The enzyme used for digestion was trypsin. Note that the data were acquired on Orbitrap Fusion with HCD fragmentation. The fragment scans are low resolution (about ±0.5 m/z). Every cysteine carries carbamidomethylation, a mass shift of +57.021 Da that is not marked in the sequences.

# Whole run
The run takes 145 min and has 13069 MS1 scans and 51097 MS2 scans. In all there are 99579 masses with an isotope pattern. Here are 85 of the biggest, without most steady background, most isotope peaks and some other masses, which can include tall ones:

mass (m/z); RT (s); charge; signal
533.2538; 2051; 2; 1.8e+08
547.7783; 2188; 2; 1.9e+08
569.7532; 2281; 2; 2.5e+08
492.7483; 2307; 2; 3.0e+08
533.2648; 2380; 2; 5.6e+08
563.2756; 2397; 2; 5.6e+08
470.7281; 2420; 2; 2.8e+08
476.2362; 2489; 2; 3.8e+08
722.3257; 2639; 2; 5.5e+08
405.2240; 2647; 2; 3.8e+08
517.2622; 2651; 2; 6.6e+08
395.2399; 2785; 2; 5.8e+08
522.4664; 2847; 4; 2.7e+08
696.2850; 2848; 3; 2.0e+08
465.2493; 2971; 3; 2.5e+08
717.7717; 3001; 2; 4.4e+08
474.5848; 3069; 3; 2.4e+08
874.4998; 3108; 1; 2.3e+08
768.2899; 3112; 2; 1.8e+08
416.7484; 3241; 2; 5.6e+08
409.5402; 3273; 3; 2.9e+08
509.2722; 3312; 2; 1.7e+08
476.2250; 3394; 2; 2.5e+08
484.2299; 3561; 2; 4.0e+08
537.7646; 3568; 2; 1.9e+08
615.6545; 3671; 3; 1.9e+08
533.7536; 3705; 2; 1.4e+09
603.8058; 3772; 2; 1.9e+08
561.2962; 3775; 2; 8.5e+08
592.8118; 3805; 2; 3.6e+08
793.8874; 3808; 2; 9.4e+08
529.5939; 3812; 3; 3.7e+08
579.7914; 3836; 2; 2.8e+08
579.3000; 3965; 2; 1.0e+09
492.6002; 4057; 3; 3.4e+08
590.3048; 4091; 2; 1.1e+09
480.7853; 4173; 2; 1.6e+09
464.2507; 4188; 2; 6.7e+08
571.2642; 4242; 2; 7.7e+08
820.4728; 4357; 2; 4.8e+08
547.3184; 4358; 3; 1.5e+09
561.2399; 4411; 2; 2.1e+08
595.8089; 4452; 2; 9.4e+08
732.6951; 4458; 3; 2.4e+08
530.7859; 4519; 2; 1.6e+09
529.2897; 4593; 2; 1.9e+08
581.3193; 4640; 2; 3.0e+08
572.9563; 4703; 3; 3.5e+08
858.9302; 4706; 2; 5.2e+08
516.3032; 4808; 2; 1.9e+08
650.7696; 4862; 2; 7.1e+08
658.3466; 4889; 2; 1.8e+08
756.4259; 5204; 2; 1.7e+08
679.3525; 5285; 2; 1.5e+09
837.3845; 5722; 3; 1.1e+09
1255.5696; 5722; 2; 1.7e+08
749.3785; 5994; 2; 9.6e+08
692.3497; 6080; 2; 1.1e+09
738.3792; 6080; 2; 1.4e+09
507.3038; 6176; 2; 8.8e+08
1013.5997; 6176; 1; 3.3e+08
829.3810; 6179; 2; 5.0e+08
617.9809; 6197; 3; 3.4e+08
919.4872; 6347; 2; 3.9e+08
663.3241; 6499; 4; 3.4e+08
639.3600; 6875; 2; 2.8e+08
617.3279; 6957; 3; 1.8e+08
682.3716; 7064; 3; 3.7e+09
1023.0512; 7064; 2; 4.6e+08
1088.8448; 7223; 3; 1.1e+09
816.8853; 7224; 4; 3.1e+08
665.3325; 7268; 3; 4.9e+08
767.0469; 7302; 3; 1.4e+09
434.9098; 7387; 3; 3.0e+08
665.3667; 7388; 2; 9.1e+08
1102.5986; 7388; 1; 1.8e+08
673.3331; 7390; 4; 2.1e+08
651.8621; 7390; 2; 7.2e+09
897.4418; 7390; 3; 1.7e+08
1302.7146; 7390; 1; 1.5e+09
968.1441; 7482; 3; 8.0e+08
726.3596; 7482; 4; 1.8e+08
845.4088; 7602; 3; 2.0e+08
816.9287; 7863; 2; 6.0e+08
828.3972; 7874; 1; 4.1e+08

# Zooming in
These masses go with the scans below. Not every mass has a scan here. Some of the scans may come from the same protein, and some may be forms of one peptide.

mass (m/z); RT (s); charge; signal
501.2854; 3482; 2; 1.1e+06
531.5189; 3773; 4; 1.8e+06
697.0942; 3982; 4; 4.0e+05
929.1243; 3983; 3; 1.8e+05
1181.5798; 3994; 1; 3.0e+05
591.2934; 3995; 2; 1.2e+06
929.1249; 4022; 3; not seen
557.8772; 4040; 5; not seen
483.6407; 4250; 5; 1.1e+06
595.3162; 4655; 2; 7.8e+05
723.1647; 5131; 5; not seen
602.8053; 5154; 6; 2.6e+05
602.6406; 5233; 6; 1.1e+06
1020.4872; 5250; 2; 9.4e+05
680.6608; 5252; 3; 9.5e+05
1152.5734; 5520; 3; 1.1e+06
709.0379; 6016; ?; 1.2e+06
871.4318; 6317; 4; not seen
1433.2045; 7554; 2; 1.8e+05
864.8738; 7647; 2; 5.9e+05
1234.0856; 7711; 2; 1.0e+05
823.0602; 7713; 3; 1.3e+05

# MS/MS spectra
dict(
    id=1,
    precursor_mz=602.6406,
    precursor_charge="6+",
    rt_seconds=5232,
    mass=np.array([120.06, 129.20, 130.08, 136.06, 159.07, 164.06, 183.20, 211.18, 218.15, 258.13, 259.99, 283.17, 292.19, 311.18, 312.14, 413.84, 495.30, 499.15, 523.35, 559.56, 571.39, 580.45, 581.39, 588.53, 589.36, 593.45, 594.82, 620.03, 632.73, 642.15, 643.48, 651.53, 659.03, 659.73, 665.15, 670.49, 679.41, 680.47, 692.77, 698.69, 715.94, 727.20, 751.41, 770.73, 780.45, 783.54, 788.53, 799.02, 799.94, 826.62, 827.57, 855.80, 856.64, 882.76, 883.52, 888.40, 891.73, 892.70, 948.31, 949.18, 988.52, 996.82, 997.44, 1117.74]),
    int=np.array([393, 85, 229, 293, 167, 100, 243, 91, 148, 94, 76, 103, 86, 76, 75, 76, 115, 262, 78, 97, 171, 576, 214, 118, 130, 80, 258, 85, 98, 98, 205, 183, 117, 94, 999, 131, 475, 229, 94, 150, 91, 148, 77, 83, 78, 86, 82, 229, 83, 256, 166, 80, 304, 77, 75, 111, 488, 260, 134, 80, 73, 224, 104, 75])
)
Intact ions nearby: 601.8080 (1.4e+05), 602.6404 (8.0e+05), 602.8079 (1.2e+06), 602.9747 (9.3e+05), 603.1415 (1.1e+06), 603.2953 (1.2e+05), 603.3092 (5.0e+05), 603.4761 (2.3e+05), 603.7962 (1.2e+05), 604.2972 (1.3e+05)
Top hit: RTPPAGVFYQGWSATPIANGSLGHDIHHPRGDAK (0.99)
Fragment ions:
  218.15 y2
  643.48 y6
  780.45 y7
  642.15 y11²⁺
  670.49 y12²⁺
  727.20 y13²⁺
  770.73 y14²⁺
  799.02 y15²⁺
  891.73 y17²⁺
  948.31 y18²⁺
  632.73 y18³⁺
  996.82 y19²⁺
  665.15 y19³⁺
  698.69 y20³⁺
  751.41 y22³⁺
  258.13 b2
  523.35 b5
  580.45 b6
  679.41 b7
  826.62 b8
  413.84 b8²⁺
  1117.74 b10
  559.56 b10²⁺
  882.76 y17-H2O²⁺
  651.53 a7
  129.20 a1 or y1-H2O
  130.08 b2²⁺ or y1-NH3
  495.30 b9²⁺ or a5
  120.06 imm(F)
  136.06 imm(Y)
  159.07 imm(W)
  581.39 b6 M+1
  680.47 b7 M+1
  827.57 b8 M+1

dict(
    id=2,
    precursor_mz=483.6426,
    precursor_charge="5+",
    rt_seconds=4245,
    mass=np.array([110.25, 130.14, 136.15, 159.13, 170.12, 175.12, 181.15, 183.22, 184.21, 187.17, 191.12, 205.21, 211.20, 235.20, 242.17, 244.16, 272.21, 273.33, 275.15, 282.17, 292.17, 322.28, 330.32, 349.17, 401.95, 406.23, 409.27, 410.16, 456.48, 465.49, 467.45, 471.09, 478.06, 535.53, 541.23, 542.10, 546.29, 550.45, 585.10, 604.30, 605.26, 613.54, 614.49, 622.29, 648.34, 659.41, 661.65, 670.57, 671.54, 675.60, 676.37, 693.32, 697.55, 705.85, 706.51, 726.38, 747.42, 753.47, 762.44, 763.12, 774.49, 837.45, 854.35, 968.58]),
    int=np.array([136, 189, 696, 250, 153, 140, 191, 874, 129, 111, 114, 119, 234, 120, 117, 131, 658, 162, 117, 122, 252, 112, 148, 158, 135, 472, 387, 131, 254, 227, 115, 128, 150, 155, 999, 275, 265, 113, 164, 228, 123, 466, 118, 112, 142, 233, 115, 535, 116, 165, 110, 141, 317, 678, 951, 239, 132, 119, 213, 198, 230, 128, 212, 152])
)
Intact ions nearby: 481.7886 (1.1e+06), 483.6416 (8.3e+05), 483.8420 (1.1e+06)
Top hit: YQGWSATPIANGSLGHDIHHPR (0.99)
Fragment ions:
  175.12 y1
  272.21 y2
  409.27 y3
  205.21 y3²⁺
  546.29 y4
  659.41 y5
  330.32 y5²⁺
  774.49 y6
  456.48 y7²⁺
  968.58 y8
  613.54 y11²⁺
  670.57 y12²⁺
  705.85 y13²⁺
  762.44 y14²⁺
  292.17 b2
  349.17 b3
  622.29 b5
  693.32 b6
  275.15 b2-NH3
  541.23 y15³⁺ or y9²⁺
  604.30 b5-H2O or y11-H2O²⁺
  110.25 imm(H)
  136.15 imm(Y)
  159.13 imm(W)
  410.16 y3 M+1

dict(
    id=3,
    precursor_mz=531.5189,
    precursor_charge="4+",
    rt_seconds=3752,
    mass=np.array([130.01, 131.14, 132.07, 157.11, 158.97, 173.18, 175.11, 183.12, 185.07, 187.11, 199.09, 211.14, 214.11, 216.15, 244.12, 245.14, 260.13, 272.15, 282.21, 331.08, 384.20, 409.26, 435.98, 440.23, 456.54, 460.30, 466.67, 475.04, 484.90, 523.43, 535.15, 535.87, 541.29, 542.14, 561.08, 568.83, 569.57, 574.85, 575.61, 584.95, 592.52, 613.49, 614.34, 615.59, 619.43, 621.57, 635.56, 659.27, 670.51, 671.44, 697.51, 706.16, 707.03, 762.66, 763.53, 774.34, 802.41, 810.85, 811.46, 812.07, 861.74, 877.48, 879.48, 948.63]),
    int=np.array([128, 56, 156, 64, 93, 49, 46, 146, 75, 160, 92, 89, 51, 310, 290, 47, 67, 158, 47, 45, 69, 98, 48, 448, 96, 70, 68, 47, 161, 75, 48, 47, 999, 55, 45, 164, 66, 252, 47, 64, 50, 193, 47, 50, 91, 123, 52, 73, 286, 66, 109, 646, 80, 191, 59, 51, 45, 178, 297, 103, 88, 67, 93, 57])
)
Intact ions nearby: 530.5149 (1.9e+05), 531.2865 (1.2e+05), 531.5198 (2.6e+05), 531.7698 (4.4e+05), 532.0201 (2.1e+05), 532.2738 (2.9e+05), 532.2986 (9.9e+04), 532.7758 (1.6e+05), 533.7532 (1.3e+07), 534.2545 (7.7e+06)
Against scan 2, the neutral mass is about 291.13 Da lighter. Recurring here: scan 2's y3, y5, y6, y7²⁺, y11²⁺, y12²⁺, y13²⁺ and y14²⁺. Moved by the same mass: that scan's b5 to 331.08 (b3 here).
Top hit: GWSATPIANGSLGHDIHHPR (0.99)
Fragment ions:
  175.11 y1
  272.15 y2
  409.26 y3
  659.27 y5
  774.34 y6
  456.54 y7²⁺
  484.90 y8²⁺
  584.95 y10²⁺
  613.49 y11²⁺
  670.51 y12²⁺
  706.16 y13²⁺
  762.66 y14²⁺
  810.85 y15²⁺
  861.74 y16²⁺
  574.85 y16³⁺
  244.12 b2
  331.08 b3
  157.11 y1-H2O
  384.20 b4-H2O
  216.15 a2
  541.29 y15³⁺ or y9²⁺
  158.97 imm(W)

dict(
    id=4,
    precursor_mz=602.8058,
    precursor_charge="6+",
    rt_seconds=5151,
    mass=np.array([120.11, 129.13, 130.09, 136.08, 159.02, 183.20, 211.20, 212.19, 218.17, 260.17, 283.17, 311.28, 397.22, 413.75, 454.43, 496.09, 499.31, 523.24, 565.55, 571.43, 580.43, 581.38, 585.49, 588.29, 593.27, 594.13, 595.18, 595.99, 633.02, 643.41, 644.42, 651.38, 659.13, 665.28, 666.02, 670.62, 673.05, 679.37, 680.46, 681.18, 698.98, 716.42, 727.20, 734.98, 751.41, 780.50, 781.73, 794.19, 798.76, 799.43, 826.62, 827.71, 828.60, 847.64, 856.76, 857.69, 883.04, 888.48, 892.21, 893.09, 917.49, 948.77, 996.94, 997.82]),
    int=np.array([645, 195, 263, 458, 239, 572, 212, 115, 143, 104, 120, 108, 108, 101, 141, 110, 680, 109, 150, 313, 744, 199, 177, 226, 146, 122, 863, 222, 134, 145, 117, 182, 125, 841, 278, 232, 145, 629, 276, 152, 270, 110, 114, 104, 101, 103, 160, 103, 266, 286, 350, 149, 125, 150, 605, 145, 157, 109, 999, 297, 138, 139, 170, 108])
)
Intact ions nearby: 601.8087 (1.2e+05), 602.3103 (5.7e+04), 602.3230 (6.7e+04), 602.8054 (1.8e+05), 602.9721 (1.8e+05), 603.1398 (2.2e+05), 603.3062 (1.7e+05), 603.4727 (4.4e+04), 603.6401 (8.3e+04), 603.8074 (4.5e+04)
Compared with scan 1, the neutral mass is about 0.99 Da heavier. Recurring here: that scan's y7, y12²⁺, y13²⁺, y17²⁺, y18²⁺, y19²⁺, y19³⁺ and y20³⁺.
Top hit: RTPPAGVFYQGWSATPIAN[Deamidated]GSLGHDIHHPRGDAK (0.70)
Fragment ions:
  218.17 y2
  643.41 y6
  780.50 y7
  917.49 y8
  670.62 y12²⁺
  727.20 y13²⁺
  856.76 y16²⁺
  892.21 y17²⁺
  595.18 y17³⁺
  948.77 y18²⁺
  996.94 y19²⁺
  665.28 y19³⁺
  698.98 y20³⁺
  523.24 b5
  580.43 b6
  679.37 b7
  826.62 b8
  681.18 b12²⁺
  129.13 a1 or y1-H2O
  120.11 imm(F)
  136.08 imm(Y)
  159.02 imm(W)
  581.38 b6 M+1
  680.46 b7 M+1
  827.71 b8 M+1

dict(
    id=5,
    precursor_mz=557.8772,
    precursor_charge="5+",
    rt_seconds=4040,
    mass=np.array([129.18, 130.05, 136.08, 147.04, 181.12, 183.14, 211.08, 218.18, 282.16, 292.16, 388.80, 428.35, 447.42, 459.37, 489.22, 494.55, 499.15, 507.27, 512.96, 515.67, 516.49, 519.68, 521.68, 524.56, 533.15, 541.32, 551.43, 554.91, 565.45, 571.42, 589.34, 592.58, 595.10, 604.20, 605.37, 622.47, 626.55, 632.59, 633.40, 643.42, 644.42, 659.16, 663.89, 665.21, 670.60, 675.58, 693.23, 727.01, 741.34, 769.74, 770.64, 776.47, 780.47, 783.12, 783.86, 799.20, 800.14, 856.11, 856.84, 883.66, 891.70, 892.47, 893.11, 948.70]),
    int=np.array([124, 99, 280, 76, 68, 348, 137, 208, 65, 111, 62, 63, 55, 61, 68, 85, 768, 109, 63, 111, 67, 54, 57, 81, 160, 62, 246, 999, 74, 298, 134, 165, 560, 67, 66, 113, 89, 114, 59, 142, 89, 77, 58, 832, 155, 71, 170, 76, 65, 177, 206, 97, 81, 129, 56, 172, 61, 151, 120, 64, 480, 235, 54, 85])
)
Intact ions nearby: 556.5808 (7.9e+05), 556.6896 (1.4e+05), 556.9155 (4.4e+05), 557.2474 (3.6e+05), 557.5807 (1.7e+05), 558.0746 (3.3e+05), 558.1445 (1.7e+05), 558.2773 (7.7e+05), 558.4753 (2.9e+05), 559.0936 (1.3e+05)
Against scan 2, the neutral mass is about 371.17 Da heavier. Shared peaks include that scan's b2, b5 and b6. Shifted by that mass, divided by the ion's charge: that scan's y2 to 643.42 (y6 here), y3 to 780.47 (y7 here), y11²⁺ to 799.20 (y15²⁺ here), y12²⁺ to 856.11 (y16²⁺ here), y13²⁺ to 891.70 (y17²⁺ here).
Top hit: YQGWSATPIANGSLGHDIHHPRGDAK (0.99)
Fragment ions:
  147.04 y1
  218.18 y2
  643.42 y6
  780.47 y7
  459.37 y8²⁺
  670.60 y12²⁺
  727.01 y13²⁺
  770.64 y14²⁺
  799.20 y15²⁺
  533.15 y15³⁺
  856.11 y16²⁺
  891.70 y17²⁺
  595.10 y17³⁺
  632.59 y18³⁺
  292.16 b2
  622.47 b5
  693.23 b6
  129.18 y1-H2O
  604.20 b5-H2O
  776.47 b7-H2O
  136.08 imm(Y)

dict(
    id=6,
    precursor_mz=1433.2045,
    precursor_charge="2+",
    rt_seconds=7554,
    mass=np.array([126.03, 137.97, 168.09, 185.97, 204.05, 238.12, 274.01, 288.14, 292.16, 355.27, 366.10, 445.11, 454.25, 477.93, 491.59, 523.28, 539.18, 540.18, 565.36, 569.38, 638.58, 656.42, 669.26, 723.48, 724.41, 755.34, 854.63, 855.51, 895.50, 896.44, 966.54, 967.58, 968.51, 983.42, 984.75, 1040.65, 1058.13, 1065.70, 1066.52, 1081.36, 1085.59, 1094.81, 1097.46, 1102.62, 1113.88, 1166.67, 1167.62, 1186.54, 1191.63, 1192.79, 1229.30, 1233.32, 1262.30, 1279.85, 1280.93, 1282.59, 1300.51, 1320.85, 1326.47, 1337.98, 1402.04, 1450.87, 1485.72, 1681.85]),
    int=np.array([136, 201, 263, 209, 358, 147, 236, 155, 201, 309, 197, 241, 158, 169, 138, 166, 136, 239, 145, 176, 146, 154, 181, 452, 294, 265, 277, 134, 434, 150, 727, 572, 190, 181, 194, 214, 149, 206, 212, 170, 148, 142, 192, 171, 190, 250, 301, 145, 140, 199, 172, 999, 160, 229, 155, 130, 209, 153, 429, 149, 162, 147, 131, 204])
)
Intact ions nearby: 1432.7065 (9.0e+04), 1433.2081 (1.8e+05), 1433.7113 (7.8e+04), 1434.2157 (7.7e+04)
Top hit: VDWPSAVVEGGSSGSGLLTVAGDGSYQ[Deamidated]LR (0.60) / VDWPSAVVEGGSSGSGLLTVAGDGSYQLR isolated at M+1 (0.15)
Fragment ions under the best match:
  288.14 y2
  1066.52 y10
  1167.62 y11
  1450.87 y14
  1681.85 y17
  1233.32 y26²⁺
  1326.47 y27²⁺
  656.42 b6
  755.34 b7
  854.63 b8
  983.42 b9
  1040.65 b10
  1097.46 b11
  1166.67 b12-H2O
  855.51 b8 M+1

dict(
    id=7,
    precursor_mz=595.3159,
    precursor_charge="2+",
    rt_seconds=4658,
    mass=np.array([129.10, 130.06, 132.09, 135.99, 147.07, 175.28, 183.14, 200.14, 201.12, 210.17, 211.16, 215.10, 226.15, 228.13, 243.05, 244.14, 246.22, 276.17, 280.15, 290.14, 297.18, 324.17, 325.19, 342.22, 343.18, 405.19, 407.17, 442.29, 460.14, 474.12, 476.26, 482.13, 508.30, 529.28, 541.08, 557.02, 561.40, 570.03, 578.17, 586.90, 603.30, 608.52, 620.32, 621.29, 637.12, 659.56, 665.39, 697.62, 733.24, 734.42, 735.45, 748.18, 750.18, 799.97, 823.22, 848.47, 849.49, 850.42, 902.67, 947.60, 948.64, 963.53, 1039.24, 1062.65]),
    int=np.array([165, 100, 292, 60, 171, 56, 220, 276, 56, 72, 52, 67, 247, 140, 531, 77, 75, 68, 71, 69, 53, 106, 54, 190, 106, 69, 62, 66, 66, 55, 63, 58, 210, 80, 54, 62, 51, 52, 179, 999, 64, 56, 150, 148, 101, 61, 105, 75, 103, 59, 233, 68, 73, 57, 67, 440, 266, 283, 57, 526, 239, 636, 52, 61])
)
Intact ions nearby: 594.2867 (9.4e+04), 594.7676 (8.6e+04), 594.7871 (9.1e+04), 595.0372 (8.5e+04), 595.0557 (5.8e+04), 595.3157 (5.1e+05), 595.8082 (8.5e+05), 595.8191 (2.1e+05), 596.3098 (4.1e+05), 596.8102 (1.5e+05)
Top hit: ELVLNM[Oxidation]GNGVK (0.98)
Fragment ions:
  147.07 y1
  246.22 y2
  735.45 y7
  848.47 y8
  947.60 y9
  243.05 b2
  342.22 b3
  129.10 y1-H2O
  228.13 y2-H2O
  603.30 y6-H2O
  324.17 b3-H2O
  215.10 a2
  849.49 y8 M+1
  948.64 y9 M+1

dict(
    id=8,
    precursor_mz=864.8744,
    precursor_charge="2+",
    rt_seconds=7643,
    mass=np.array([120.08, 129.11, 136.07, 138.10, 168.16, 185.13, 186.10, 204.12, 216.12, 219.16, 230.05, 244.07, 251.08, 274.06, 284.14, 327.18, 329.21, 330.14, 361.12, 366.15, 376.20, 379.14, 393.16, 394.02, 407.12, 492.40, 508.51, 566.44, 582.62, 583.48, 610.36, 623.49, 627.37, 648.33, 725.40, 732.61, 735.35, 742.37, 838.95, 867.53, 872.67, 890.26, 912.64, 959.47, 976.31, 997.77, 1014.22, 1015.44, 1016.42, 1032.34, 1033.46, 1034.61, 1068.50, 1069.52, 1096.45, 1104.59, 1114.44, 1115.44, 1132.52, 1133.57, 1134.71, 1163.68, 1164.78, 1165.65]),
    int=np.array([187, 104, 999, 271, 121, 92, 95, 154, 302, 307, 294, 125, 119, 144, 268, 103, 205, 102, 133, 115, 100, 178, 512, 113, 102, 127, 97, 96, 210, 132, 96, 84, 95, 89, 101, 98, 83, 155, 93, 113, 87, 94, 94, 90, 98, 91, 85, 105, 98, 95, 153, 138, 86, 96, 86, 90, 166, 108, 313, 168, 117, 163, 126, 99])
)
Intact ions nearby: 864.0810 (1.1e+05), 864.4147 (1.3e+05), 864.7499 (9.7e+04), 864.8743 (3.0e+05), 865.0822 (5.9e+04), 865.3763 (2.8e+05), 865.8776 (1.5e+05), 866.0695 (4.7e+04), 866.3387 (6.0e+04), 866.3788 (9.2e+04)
Top hit: NDYFSDFSGVYSQIS (0.99)
Fragment ions:
  219.16 y2
  230.05 b2
  393.16 b3
  627.37 b5
  742.37 b6
  976.31 b8
  1033.46 b9
  1132.52 b10
  329.21 y3-H2O
  376.20 b3-NH3
  959.47 b8-NH3
  1015.44 b9-H2O
  1114.44 b10-H2O
  120.08 imm(F)
  136.07 imm(Y)
  394.02 b3 M+1
  1133.57 b10 M+1

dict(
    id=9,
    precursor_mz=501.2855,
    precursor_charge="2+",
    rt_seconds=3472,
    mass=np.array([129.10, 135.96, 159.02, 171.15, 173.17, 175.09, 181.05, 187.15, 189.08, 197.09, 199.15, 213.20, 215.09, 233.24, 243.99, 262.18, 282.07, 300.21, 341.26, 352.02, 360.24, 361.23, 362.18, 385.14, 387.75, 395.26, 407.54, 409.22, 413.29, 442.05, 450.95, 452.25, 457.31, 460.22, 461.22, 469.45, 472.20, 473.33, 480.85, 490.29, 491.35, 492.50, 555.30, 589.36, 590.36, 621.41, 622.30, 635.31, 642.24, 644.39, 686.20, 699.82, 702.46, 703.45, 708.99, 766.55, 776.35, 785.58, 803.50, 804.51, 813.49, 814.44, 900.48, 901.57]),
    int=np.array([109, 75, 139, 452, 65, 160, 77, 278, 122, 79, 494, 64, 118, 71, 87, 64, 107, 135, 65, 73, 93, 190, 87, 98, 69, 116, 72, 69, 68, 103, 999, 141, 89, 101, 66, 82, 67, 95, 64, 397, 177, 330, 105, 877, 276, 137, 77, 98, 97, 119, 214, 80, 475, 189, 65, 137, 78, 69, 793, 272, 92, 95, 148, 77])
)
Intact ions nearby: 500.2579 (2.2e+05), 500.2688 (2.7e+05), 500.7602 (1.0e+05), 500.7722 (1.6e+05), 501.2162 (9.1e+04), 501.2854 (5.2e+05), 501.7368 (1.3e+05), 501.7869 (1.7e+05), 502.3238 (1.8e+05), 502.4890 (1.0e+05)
Top hit: VVTLEVEGR (0.98)
Fragment ions:
  175.09 y1
  361.23 y3
  460.22 y4
  589.36 y5
  702.46 y6
  803.50 y7
  199.15 b2
  300.21 b3
  413.29 b4
  785.58 y7-H2O
  181.05 b2-H2O
  395.26 b4-H2O
  171.15 a2
  492.50 prec-H2O²⁺
  590.36 y5 M+1
  703.45 y6 M+1
  804.51 y7 M+1

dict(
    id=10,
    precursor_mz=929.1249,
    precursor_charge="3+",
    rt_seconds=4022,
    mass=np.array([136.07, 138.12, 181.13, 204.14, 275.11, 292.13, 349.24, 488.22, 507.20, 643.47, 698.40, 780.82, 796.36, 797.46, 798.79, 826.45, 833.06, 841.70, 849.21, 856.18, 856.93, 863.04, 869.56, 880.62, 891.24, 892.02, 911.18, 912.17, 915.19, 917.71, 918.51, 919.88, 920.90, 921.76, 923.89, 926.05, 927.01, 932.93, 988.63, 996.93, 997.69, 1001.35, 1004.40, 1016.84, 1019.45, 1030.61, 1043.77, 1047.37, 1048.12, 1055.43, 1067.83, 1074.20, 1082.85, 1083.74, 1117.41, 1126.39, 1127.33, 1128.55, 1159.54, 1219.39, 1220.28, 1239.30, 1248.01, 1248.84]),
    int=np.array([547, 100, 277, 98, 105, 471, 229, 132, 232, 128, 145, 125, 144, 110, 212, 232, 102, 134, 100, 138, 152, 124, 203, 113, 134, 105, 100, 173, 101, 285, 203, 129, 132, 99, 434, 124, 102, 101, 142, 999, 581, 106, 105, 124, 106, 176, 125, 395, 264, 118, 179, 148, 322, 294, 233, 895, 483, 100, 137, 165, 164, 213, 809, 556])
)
Same neutral mass as scan 5, at another charge and at about the same time. Recurring here: scan 5's b2, y6 and y16²⁺.
Top hit: YQGWSATPIANGSLGHDIHHPRGDAK (0.99)
Fragment ions:
  643.47 y6
  917.71 y8
  1030.61 y9
  856.18 y16²⁺
  996.93 y19²⁺
  1047.37 y20²⁺
  1082.85 y21²⁺
  1126.39 y22²⁺
  1219.39 y23²⁺
  1248.01 y24²⁺
  292.13 b2
  349.24 b3
  1004.40 b9
  275.11 b2-NH3
  926.05 b18-H2O²⁺
  136.07 imm(Y)

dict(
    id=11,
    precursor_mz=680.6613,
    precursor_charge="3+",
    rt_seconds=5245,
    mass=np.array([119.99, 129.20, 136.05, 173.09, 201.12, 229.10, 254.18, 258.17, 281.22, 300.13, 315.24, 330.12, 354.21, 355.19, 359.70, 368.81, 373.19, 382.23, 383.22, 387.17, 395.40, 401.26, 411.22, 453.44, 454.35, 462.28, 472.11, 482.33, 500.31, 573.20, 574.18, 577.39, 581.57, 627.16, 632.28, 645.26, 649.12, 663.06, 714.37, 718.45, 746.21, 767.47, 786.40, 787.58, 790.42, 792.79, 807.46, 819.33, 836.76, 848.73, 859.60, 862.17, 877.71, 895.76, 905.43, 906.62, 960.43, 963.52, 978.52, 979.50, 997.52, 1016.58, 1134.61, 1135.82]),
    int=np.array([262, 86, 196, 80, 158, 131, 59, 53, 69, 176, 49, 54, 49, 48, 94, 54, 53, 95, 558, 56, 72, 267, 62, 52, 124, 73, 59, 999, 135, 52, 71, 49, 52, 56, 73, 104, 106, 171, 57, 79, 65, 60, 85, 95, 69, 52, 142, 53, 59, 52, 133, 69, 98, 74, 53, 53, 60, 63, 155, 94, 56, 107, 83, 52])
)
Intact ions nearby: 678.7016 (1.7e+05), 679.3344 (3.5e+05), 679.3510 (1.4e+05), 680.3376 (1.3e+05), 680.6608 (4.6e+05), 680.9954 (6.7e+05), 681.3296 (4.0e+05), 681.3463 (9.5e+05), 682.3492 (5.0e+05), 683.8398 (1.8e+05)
Top hit: YSQGNVSAVGVTYDGHTALT (0.99)
Fragment ions:
  119.99 y1
  300.13 y6²⁺
  714.37 y7
  877.71 y8
  978.52 y9
  1134.61 y11
  746.21 y15²⁺
  649.12 b6
  807.46 b8
  906.62 b9
  963.52 b10
  482.33 b10²⁺
  960.43 y9-H2O
  632.28 b6-NH3
  718.45 b7-H2O
  790.42 b8-NH3
  136.05 imm(Y)
  979.50 y9 M+1

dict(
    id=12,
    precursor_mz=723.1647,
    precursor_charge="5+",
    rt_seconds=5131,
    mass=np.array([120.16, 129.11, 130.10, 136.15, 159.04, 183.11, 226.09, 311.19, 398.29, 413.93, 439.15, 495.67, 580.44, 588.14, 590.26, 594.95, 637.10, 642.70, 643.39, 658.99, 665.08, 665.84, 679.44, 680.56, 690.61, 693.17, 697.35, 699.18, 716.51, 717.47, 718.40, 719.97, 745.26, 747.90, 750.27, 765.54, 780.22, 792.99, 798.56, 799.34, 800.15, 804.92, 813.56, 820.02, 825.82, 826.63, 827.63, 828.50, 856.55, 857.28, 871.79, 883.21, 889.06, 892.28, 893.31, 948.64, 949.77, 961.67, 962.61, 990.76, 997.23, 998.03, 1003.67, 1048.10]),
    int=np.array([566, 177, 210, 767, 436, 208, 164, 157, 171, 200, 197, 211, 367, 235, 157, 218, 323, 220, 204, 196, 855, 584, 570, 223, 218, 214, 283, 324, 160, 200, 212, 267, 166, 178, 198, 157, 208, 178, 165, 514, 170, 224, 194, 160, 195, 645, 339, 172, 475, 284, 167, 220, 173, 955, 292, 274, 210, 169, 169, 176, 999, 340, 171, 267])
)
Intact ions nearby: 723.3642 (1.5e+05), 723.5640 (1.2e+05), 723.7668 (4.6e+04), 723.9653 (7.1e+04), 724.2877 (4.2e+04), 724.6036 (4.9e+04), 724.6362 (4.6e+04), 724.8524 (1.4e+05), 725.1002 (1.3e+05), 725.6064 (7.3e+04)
Top hit: RTPPAGVFYQGWSATPIAN[Deamidated]GSLGHDIHHPRGDAK (0.40)
Fragment ions:
  643.39 y6
  799.34 y15²⁺
  856.55 y16²⁺
  892.28 y17²⁺
  948.64 y18²⁺
  997.23 y19²⁺
  665.08 y19³⁺
  699.18 y20³⁺
  580.44 b6
  679.44 b7
  826.63 b8
  413.93 b8²⁺
  588.14 b11²⁺
  990.76 b28³⁺
  129.11 a1 or y1-H2O
  719.97 prec-H2O⁵⁺
  120.16 imm(F)
  136.15 imm(Y)
  159.04 imm(W)
  680.56 b7 M+1
  827.63 b8 M+1

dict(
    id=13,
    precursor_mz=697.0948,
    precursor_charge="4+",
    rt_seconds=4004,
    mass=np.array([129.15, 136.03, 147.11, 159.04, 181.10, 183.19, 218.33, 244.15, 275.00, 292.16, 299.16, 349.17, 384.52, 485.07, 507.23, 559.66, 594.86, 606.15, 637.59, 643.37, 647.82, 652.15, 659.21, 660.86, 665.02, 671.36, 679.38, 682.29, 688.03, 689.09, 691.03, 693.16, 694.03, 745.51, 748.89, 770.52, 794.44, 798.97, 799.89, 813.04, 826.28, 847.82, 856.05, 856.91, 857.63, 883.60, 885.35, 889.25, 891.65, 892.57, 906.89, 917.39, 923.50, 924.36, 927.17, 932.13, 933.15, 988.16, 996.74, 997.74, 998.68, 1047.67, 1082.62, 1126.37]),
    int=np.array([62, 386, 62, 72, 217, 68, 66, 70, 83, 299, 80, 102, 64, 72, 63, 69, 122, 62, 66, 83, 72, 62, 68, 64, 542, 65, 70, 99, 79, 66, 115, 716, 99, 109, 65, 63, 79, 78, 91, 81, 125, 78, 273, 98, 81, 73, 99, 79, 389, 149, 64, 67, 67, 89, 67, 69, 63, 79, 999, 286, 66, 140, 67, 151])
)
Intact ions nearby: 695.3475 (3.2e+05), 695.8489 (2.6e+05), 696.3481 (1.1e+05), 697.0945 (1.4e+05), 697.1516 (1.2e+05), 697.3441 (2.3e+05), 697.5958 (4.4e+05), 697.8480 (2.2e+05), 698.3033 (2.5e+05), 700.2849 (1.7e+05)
The same neutral mass as scan 5, at another charge. Recurring here: that scan's b2, y1, y6, y14²⁺, y15²⁺, y16²⁺, y17²⁺ and y17³⁺.
Top hit: YQGWSATPIANGSLGHDIHHPRGDAK (0.99)
Fragment ions:
  147.11 y1
  643.37 y6
  917.39 y8
  770.52 y14²⁺
  798.97 y15²⁺
  856.05 y16²⁺
  891.65 y17²⁺
  594.86 y17³⁺
  996.74 y19²⁺
  665.02 y19³⁺
  1082.62 y21²⁺
  1126.37 y22²⁺
  292.16 b2
  349.17 b3
  794.44 b7
  129.15 y1-H2O
  136.03 imm(Y)
  159.04 imm(W)

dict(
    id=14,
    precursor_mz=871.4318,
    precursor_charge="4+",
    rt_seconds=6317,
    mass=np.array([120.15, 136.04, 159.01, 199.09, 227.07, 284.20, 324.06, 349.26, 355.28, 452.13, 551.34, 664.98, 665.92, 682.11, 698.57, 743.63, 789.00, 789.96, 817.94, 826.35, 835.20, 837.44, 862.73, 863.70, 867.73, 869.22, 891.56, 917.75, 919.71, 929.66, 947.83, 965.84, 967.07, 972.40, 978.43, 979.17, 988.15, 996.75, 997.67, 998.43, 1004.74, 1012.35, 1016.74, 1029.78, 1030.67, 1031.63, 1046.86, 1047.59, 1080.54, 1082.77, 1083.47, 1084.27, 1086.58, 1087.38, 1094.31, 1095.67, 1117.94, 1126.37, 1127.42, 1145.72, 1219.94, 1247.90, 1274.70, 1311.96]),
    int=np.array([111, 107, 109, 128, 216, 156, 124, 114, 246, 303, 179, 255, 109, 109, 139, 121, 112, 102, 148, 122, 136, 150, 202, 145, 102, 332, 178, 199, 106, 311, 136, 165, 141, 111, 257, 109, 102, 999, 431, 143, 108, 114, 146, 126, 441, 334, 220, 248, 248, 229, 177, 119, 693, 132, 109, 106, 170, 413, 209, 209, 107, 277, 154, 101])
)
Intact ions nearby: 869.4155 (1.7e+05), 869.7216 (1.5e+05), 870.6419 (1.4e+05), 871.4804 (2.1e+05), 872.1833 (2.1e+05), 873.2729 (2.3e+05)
Compared with scan 1, this peptide measures about 128.10 Da lighter. Shared peaks include that scan's y17²⁺, y19²⁺ and y19³⁺. Shifted by that mass: that scan's b6 to 452.13 (b5 here), b7 to 551.34 (b6 here).
Top hit: [Formyl]-TPPAGVFYQGWSATPIANGSLGHDIHHPRGDAK (0.80) / T[Formyl]PPAGVFYQGWSATPIANGSLGHDIHHPRGDAK (0.05)
Fragment ions under the best match:
  917.75 y8
  1030.67 y9
  1145.72 y10
  891.56 y17²⁺
  996.75 y19²⁺
  664.98 y19³⁺
  1082.77 y21²⁺
  1126.37 y22²⁺
  1247.90 y24²⁺
  1311.96 y25²⁺
  978.43 y27³⁺
  1086.58 y31³⁺
  227.07 b2
  324.06 b3
  452.13 b5
  551.34 b6
  1274.70 b25-H2O²⁺
  199.09 a2
  698.57 b7 or y20³⁺
  947.83 b27³⁺ or y18²⁺
  120.15 imm(F)
  136.04 imm(Y)
  159.01 imm(W)
  1031.63 y9 M+1

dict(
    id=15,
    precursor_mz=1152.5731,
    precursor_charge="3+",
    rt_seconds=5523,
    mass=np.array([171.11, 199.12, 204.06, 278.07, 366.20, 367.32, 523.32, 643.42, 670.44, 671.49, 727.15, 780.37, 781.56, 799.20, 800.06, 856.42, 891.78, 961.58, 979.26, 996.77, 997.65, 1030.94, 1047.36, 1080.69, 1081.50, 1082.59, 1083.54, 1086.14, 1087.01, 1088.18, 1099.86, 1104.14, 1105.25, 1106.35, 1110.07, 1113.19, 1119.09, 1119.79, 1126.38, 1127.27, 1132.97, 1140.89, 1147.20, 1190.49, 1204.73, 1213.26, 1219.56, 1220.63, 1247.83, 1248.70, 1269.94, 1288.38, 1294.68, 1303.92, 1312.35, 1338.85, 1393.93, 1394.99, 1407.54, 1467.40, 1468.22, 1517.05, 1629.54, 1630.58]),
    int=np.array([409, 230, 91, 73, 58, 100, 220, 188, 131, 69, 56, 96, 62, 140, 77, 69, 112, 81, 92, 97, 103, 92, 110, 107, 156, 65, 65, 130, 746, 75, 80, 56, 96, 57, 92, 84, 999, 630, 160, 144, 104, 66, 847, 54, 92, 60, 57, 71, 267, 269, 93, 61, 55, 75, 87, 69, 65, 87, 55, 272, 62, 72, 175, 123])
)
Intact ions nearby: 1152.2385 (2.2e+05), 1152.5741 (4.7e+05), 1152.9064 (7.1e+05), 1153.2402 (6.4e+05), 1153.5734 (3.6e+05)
Compared with scan 1, the neutral mass is about 155.10 Da lighter. Recurring here: that scan's y6, y7, y13²⁺, y15²⁺ and y17²⁺.
Top hit: TPPAGVFYQGWSATPIAN[Deamidated]GSLGHDIHHPRGDAK (0.95)
Fragment ions:
  643.42 y6
  780.37 y7
  727.15 y13²⁺
  799.20 y15²⁺
  856.42 y16²⁺
  891.78 y17²⁺
  1047.36 y20²⁺
  1126.38 y22²⁺
  1219.56 y23²⁺
  1312.35 y25²⁺
  1393.93 y26²⁺
  1467.40 y27²⁺
  1517.05 y28²⁺
  1030.94 y29³⁺
  1629.54 y31²⁺
  1119.09 y32³⁺
  199.12 b2
  367.32 b4
  523.32 b6
  670.44 b7
  961.58 b9
  1338.85 b26²⁺
  1407.54 b27²⁺
  171.11 a2
  1204.73 b11 or b24-H2O²⁺
  671.49 b7 M+1
  781.56 y7 M+1

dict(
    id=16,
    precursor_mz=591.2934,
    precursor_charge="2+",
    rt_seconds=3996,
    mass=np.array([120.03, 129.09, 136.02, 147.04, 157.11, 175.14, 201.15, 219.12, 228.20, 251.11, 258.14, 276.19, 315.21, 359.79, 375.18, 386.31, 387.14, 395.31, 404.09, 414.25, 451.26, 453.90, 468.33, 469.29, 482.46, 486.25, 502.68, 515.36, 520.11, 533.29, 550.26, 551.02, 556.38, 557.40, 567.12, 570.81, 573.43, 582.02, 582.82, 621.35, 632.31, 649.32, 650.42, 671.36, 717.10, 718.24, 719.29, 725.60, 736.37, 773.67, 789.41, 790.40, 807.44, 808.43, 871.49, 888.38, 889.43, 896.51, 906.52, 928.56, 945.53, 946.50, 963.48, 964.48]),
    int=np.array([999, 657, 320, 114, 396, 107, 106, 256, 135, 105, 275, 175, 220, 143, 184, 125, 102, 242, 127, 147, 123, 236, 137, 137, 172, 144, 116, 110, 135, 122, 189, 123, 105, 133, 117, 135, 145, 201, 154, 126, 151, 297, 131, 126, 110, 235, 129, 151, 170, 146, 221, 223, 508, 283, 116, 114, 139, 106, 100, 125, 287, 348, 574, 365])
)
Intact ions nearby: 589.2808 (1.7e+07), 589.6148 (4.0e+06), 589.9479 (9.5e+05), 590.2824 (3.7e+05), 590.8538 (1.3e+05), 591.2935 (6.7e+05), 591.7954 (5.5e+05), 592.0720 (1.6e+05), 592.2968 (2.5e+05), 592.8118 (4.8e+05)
Relative to scan 11, the neutral mass is about 858.39 Da lighter. The peaks in common include that scan's b6, b8, b9, b10 and y1. Shifted by that mass: that scan's y11 to 276.19 (y3 here).
Top hit: YSQGNVSAVGVT (0.99)
Fragment ions:
  120.03 y1
  219.12 y2
  276.19 y3
  375.18 y4
  533.29 y6
  251.11 b2
  550.26 b5
  649.32 b6
  736.37 b7
  807.44 b8
  906.52 b9
  963.48 b10
  201.15 y2-H2O
  258.14 y3-H2O
  718.24 b7-H2O
  789.41 b8-H2O
  790.40 b8-NH3
  888.38 b9-H2O
  889.43 b9-NH3
  945.53 b10-H2O
  946.50 b10-NH3
  632.31 y7 or b6-NH3
  650.42 b6 M+1
  808.43 b8 M+1
  964.48 b10 M+1

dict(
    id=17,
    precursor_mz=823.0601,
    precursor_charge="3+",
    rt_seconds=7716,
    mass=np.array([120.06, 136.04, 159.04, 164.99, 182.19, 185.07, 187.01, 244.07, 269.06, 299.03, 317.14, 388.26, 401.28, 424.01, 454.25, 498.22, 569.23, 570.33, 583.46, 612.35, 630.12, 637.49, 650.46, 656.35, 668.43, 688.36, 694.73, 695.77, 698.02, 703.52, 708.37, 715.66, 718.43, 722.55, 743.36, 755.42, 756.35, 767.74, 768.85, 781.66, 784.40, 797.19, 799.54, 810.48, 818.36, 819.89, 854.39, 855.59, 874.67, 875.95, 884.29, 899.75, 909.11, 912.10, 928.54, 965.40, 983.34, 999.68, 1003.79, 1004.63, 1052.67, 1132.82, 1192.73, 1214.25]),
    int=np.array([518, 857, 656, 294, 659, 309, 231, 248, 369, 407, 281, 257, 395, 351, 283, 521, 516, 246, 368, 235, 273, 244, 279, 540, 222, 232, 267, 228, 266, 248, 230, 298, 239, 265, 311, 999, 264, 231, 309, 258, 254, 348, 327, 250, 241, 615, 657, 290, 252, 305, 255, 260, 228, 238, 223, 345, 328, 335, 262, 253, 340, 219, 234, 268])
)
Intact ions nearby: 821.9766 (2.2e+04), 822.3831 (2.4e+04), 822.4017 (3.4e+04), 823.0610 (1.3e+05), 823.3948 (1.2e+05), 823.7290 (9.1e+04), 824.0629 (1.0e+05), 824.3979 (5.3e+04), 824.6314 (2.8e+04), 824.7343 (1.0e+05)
Top hit: VDWPSAVVEGGSSGSGLLTVAGDGSY (0.90)
Fragment ions:
  182.19 y1
  269.06 y2
  569.23 y6
  668.43 y7
  1052.67 y11
  401.28 b3
  656.35 b6
  755.42 b7
  854.39 b8
  983.34 b9
  708.37 b15²⁺
  784.40 b17-H2O²⁺
  187.01 a2
  498.22 y5 or b4
  136.04 imm(Y)
  159.04 imm(W)
  570.33 y6 M+1
  756.35 b7 M+1
  855.59 b8 M+1

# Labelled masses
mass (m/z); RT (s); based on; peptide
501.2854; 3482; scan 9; VVTLEVEGR
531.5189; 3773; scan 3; GWSATPIANGSLGHDIHHPR
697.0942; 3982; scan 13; YQGWSATPIANGSLGHDIHHPRGDAK
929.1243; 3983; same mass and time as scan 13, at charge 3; YQGWSATPIANGSLGHDIHHPRGDAK
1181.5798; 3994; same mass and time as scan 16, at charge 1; YSQGNVSAVGVT
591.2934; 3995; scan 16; YSQGNVSAVGVT
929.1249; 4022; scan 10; YQGWSATPIANGSLGHDIHHPRGDAK
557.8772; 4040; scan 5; YQGWSATPIANGSLGHDIHHPRGDAK
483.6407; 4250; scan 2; YQGWSATPIANGSLGHDIHHPR
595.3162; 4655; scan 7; ELVLNM[Oxidation]GNGVK
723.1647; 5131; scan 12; RTPPAGVFYQGWSATPIAN[Deamidated]GSLGHDIHHPRGDAK (only a guess)
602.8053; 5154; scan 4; RTPPAGVFYQGWSATPIAN[Deamidated]GSLGHDIHHPRGDAK (uncertain)
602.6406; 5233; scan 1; RTPPAGVFYQGWSATPIANGSLGHDIHHPRGDAK
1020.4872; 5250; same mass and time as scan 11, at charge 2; YSQGNVSAVGVTYDGHTALT
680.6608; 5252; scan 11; YSQGNVSAVGVTYDGHTALT
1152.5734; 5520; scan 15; TPPAGVFYQGWSATPIAN[Deamidated]GSLGHDIHHPRGDAK
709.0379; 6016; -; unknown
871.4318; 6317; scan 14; [Formyl]-TPPAGVFYQGWSATPIANGSLGHDIHHPRGDAK (site uncertain)
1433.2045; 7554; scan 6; VDWPSAVVEGGSSGSGLLTVAGDGSYQ[Deamidated]LR (uncertain)
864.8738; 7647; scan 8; NDYFSDFSGVYSQIS
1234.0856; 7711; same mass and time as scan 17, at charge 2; VDWPSAVVEGGSSGSGLLTVAGDGSY
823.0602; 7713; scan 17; VDWPSAVVEGGSSGSGLLTVAGDGSY